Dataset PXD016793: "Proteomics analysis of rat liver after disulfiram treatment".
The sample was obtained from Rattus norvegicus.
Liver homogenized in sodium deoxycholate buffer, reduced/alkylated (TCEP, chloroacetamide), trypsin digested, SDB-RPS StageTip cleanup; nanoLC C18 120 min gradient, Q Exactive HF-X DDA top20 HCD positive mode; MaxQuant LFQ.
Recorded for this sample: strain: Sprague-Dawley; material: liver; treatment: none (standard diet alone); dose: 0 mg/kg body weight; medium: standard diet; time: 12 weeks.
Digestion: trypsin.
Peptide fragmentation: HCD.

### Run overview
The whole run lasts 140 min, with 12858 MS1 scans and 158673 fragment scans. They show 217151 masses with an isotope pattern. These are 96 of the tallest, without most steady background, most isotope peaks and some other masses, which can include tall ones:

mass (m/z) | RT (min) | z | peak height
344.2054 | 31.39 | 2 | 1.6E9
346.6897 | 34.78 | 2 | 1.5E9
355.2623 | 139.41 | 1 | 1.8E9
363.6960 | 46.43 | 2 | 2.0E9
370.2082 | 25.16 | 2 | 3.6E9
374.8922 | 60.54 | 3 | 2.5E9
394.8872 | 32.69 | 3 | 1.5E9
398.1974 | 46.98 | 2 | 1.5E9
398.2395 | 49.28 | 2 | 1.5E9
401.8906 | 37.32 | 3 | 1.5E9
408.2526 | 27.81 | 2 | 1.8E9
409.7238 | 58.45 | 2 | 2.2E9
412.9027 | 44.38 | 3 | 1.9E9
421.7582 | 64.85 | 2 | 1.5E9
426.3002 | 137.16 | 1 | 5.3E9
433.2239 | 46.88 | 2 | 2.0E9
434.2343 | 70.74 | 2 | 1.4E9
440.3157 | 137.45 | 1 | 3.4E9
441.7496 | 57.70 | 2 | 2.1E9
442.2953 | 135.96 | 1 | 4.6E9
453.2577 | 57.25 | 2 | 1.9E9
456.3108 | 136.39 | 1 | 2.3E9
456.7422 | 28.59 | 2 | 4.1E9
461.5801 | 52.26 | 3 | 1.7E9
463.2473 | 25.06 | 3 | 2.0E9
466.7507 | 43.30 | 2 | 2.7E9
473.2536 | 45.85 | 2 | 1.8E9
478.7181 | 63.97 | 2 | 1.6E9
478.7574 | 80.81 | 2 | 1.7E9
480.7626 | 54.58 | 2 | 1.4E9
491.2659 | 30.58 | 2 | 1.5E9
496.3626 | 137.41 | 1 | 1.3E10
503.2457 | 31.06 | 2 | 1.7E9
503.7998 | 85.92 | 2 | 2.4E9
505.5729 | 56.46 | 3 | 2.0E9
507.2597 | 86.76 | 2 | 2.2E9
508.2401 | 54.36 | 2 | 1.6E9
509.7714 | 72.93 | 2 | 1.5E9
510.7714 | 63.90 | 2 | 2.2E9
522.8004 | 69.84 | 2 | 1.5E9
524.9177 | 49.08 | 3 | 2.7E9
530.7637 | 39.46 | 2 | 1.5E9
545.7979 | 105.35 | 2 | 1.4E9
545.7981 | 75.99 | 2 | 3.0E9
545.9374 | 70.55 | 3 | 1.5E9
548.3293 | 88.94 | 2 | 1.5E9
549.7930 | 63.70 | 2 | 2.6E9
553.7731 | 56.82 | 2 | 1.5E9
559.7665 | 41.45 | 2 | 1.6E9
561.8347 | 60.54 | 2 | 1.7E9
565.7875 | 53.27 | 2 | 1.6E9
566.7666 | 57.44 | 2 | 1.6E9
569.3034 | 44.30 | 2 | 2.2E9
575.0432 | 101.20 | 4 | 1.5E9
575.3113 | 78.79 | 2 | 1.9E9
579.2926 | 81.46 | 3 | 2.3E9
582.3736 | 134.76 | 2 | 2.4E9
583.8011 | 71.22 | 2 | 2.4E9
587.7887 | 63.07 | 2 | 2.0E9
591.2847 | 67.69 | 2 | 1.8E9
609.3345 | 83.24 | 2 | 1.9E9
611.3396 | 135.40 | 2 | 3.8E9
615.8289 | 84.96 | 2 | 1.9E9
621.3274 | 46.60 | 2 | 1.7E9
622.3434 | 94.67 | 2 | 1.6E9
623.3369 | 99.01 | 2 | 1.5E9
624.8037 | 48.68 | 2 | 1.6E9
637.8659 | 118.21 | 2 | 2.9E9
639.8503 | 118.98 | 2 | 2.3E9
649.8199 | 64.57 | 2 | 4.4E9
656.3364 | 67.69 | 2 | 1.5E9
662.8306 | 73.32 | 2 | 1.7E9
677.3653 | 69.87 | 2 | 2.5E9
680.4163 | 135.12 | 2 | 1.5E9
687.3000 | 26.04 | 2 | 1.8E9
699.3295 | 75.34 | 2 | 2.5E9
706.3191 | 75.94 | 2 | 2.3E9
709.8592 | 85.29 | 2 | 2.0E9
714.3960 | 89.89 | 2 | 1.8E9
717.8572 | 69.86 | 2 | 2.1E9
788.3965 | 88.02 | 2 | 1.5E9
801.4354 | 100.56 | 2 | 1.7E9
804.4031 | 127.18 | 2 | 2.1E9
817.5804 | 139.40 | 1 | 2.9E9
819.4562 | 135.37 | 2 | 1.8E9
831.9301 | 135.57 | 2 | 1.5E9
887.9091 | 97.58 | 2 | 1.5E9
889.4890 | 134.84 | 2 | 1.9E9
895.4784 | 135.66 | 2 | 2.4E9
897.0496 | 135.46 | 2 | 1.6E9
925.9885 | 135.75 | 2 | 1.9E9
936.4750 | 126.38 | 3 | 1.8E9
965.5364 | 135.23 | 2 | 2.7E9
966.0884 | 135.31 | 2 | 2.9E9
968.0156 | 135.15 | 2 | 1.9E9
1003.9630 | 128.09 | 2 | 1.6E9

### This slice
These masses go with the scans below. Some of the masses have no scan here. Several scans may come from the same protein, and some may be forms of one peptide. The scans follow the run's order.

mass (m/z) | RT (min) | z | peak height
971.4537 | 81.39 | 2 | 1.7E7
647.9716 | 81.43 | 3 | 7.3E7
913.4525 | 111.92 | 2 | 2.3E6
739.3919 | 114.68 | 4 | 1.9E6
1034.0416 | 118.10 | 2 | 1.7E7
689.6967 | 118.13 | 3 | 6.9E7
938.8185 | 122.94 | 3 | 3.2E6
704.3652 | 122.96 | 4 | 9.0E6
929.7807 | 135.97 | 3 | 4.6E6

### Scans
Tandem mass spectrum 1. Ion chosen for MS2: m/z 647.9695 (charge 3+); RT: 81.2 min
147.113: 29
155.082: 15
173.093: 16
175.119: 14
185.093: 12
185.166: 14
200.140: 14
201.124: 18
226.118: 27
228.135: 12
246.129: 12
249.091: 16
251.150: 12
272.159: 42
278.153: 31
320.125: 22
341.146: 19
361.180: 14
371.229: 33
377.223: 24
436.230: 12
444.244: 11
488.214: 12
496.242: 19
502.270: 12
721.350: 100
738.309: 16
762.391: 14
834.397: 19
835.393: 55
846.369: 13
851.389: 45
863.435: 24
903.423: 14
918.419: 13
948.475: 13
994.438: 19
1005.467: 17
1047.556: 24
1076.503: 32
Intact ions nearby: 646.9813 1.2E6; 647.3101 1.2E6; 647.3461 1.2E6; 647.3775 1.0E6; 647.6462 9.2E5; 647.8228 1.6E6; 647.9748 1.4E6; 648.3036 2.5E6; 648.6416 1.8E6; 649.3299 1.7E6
Putative peptide: AKEFGATEC(+57.02)INPQDFSK
Assignment confidence: 0.90
Other candidates: none
Source protein: Alcohol dehydrogenase class-3 (Adh4, Q7TQ90)
What each peak is:
y1: 147.11
b2: 200.14
int. PQD: 341.15
y6++: 361.18
int. PQDF: 488.21
y4: 496.24
y6: 721.35
b8: 834.40
y7: 835.39
b15-NH3++: 846.37
y8: 948.48
b9: 994.44

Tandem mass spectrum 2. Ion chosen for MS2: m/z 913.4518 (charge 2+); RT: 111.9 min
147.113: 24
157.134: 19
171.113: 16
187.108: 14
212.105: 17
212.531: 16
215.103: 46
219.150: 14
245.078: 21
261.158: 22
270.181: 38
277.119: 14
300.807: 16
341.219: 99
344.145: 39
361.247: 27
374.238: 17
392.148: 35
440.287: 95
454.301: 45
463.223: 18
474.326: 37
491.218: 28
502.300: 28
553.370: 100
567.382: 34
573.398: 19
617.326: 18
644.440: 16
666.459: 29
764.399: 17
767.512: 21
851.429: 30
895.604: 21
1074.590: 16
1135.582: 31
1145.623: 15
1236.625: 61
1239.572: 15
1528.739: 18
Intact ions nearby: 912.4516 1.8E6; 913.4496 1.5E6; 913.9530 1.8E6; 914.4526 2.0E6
Putative peptide: VDEFVTGNLSFDQINK
Assignment confidence: 0.99
Other candidates: none
Source protein: Alcohol dehydrogenase class-3 (Adh4, Q7TQ90)
What each peak is:
y1: 147.11
a2: 187.11
b2: 215.10
y2: 261.16
b3: 344.15
y3: 374.24
int. DEF: 392.15
a4: 463.22
b4: 491.22
y4: 502.30
y5: 617.33
y6: 764.40
y7: 851.43
y10: 1135.58
y11: 1236.63

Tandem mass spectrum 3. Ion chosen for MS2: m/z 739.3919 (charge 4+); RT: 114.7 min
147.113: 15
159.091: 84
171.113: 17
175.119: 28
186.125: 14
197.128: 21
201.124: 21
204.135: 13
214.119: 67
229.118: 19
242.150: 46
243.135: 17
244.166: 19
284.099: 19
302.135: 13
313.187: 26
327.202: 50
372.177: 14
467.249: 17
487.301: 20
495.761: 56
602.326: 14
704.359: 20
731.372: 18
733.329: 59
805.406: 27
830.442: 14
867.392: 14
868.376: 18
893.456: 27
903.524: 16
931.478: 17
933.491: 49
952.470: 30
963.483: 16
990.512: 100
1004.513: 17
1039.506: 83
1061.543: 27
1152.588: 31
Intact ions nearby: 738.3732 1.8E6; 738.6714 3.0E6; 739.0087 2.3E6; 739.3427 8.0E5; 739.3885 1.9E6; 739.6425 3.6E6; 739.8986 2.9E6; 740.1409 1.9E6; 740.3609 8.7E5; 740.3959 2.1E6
Putative peptide: AAVAWEAGKPLSIEEIEVAPPQAH(+57.02)EVR
Assignment confidence: 0.35
Other candidates: another sequence or form, 0.65
Source protein: Alcohol dehydrogenase class-3 (Adh4, Q7TQ90), if the peptide is right
What each peak is:
immonium W: 159.09
y1: 175.12
b3: 242.15
b4: 313.19
int. IEE: 372.18
y8++: 495.76
y7: 893.46
y8: 990.51
y9: 1061.54

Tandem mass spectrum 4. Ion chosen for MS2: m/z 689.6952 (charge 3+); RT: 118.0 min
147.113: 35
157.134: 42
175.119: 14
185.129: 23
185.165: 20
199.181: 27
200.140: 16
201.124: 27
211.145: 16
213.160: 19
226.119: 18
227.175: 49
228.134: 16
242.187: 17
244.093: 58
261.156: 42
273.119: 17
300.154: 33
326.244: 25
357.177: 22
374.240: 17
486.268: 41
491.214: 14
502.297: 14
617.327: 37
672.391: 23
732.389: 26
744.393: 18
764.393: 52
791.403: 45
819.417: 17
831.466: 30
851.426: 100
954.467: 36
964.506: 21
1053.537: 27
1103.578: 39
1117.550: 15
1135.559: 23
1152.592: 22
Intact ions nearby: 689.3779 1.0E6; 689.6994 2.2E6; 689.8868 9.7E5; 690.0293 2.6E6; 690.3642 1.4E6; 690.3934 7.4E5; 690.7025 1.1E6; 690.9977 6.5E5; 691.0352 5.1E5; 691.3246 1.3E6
Relative to scan 2, the neutral mass is about 241.17 Da heavier. Recurring here: scan 2's y1, y2, y3, y4, y5, y6, y7 and y10. Moved by the same mass: that scan's b4 to 732.39 (b6 here).
Putative peptide: IKVDEFVTGNLSFDQINK
Assignment confidence: 0.99
Other candidates: none
Source protein: Alcohol dehydrogenase class-3 (Adh4, Q7TQ90)
What each peak is:
y1: 147.11
int. NL-CO: 200.14
int. VT: 201.12
int. NL: 228.13
b2: 242.19
int. DQ: 244.09
y2: 261.16
int. TGN: 273.12
int. DQI: 357.18
y3: 374.24
b9-H2O++: 486.27
int. VDEF: 491.21
y4: 502.30
y5: 617.33
b6: 732.39
y6: 764.39
b7: 831.47
y7: 851.43
y8: 964.51
b10: 1103.58
y10-H2O: 1117.55
y10: 1135.56

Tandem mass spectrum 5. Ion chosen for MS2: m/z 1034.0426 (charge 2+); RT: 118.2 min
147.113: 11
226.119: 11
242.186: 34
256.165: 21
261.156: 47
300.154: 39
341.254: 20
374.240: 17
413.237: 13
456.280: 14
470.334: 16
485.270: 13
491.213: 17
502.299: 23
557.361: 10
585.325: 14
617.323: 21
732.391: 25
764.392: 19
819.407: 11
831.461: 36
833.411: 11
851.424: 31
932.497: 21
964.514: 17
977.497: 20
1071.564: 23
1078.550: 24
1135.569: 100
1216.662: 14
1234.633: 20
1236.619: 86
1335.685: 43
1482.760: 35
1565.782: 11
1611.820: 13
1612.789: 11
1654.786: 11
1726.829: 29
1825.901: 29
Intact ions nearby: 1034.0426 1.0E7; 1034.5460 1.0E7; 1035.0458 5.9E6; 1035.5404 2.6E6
The same neutral mass as scan 4, in a different charge state and at about the same time. The peaks in common include scan 4's y2, y3, y4, y5, y6, y7, y8 and y10.
Putative peptide: IKVDEFVTGNLSFDQINK
Assignment confidence: 0.99
Other candidates: none
Source protein: Alcohol dehydrogenase class-3 (Adh4, Q7TQ90)
What each peak is:
y1: 147.11
b2: 242.19
y2: 261.16
b3: 341.25
y3: 374.24
b4: 456.28
y4-NH3: 485.27
int. VDEF: 491.21
y4: 502.30
b5: 585.33
y5: 617.32
b6: 732.39
y6: 764.39
b7: 831.46
y7-H2O: 833.41
y7: 851.42
b8: 932.50
y8: 964.51
y17++: 977.50
y9: 1078.55
y10: 1135.57
b11: 1216.66
y11: 1236.62
y12: 1335.69
y13: 1482.76
b14: 1565.78
y15: 1726.83
y16: 1825.90
Likely interfering peptide: AIDIYEQVGTSAM(+15.99)DSPLLK (2+), giving b3 300.15, b4 413.24, y4 470.33, y5 557.36, y12 1234.63

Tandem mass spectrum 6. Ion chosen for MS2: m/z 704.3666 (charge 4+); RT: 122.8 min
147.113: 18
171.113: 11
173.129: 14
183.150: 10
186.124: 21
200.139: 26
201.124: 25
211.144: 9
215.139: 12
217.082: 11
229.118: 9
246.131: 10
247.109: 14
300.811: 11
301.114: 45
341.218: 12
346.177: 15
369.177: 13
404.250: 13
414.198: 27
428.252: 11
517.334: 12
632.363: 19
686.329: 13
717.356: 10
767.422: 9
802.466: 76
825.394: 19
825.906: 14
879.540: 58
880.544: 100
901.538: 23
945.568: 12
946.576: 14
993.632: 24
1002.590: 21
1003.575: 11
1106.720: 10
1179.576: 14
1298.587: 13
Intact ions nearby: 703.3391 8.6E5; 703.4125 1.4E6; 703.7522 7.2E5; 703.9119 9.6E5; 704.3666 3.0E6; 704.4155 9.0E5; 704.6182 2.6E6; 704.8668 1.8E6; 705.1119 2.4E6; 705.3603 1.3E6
Putative peptide: GKPILHFM(+15.99)GTSTFSEYTVVADISVAK
Assignment confidence: 0.90
Other candidates: none
Source protein: Alcohol dehydrogenase class-3 (Adh4, Q7TQ90)
What each peak is:
y1: 147.11
b2: 186.12
y2-H2O: 200.14
y2-NH3: 201.12
y4: 404.25
y5: 517.33
y6: 632.36
b13++: 717.36
y8: 802.47
b15++: 825.39
y9: 901.54
y10: 1002.59

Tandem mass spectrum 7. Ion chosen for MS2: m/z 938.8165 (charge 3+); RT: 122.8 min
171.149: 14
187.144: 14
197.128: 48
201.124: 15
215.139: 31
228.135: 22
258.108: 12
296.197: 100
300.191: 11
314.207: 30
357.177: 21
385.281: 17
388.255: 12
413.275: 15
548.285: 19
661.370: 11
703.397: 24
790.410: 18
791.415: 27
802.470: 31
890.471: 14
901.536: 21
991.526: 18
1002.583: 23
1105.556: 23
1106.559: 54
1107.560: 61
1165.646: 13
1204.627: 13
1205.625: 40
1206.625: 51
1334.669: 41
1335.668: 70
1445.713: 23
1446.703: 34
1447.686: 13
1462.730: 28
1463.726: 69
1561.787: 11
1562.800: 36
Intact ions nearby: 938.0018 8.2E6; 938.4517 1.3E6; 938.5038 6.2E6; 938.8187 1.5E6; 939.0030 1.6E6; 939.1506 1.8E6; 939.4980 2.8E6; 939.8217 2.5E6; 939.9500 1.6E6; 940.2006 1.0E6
The same neutral mass as scan 6, in a different charge state and at about the same time. Recurring here: that scan's y8, y9 and y10.
Putative peptide: GKPILHFM(+15.99)GTSTFSEYTVVADISVAK
Assignment confidence: 0.60
Other candidates: another sequence or form, 0.40
Source protein: Alcohol dehydrogenase class-3 (Adh4, Q7TQ90), if the peptide is right
What each peak is:
y2-NH3: 201.12
y3-NH3: 300.19
y7: 703.40
y8: 802.47
y9: 901.54
y10: 1002.58
y11: 1165.65
b25++: 1334.67
Likely interfering peptide: ITVVQEVDTVEIC(+57.02)GALK (2+), giving b2 215.14, b3 314.21, y4 388.26, b4 413.28, y5 548.29, y6 661.37, y7 790.41, y10 1105.56, y11 1204.63

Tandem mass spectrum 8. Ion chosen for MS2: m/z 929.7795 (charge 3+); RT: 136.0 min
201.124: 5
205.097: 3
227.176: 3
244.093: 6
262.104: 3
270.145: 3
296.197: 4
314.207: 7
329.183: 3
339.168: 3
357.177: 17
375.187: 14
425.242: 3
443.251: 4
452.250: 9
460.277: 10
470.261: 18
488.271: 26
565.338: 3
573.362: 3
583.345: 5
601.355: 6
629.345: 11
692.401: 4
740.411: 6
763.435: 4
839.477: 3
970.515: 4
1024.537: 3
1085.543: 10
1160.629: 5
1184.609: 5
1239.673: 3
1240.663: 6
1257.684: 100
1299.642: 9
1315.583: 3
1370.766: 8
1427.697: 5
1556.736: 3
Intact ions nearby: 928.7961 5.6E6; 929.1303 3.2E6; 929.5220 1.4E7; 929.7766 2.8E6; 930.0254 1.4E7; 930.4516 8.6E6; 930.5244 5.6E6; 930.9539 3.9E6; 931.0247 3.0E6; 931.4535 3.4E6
Putative peptide: SIQEVLIEMTDGGVDFSFEC(+57.02)IGNVK
Assignment confidence: 0.60
Other candidates: another sequence or form, 0.40
Source protein: Alcohol dehydrogenase class-3 (Adh4, Q7TQ90), if the peptide is right
What each peak is:
b2: 201.12
b3: 329.18
y11: 1315.58

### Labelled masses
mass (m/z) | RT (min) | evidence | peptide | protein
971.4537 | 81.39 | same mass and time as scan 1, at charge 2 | AKEFGATEC(+57.02)INPQDFSK | Adh4
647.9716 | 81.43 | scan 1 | AKEFGATEC(+57.02)INPQDFSK | Adh4
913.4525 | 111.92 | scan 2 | VDEFVTGNLSFDQINK | Adh4
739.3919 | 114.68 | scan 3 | AAVAWEAGKPLSIEEIEVAPPQAH(+57.02)EVR (only a guess) | Adh4, if the peptide is right
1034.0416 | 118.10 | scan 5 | IKVDEFVTGNLSFDQINK | Adh4
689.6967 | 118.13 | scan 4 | IKVDEFVTGNLSFDQINK | Adh4
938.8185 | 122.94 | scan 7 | GKPILHFM(+15.99)GTSTFSEYTVVADISVAK (uncertain) | Adh4, if the peptide is right
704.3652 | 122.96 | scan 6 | GKPILHFM(+15.99)GTSTFSEYTVVADISVAK | Adh4
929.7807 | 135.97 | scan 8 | SIQEVLIEMTDGGVDFSFEC(+57.02)IGNVK (uncertain) | Adh4, if the peptide is right

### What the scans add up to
- Scans 1, 2, 4, 5 and 6: 4 peptides of Alcohol dehydrogenase class-3 (Adh4, Q7TQ90). These scans cover residues 628-653, 726-742 and 845-862 of its 872 residues. Scans 3, 7 and 8 may belong here too.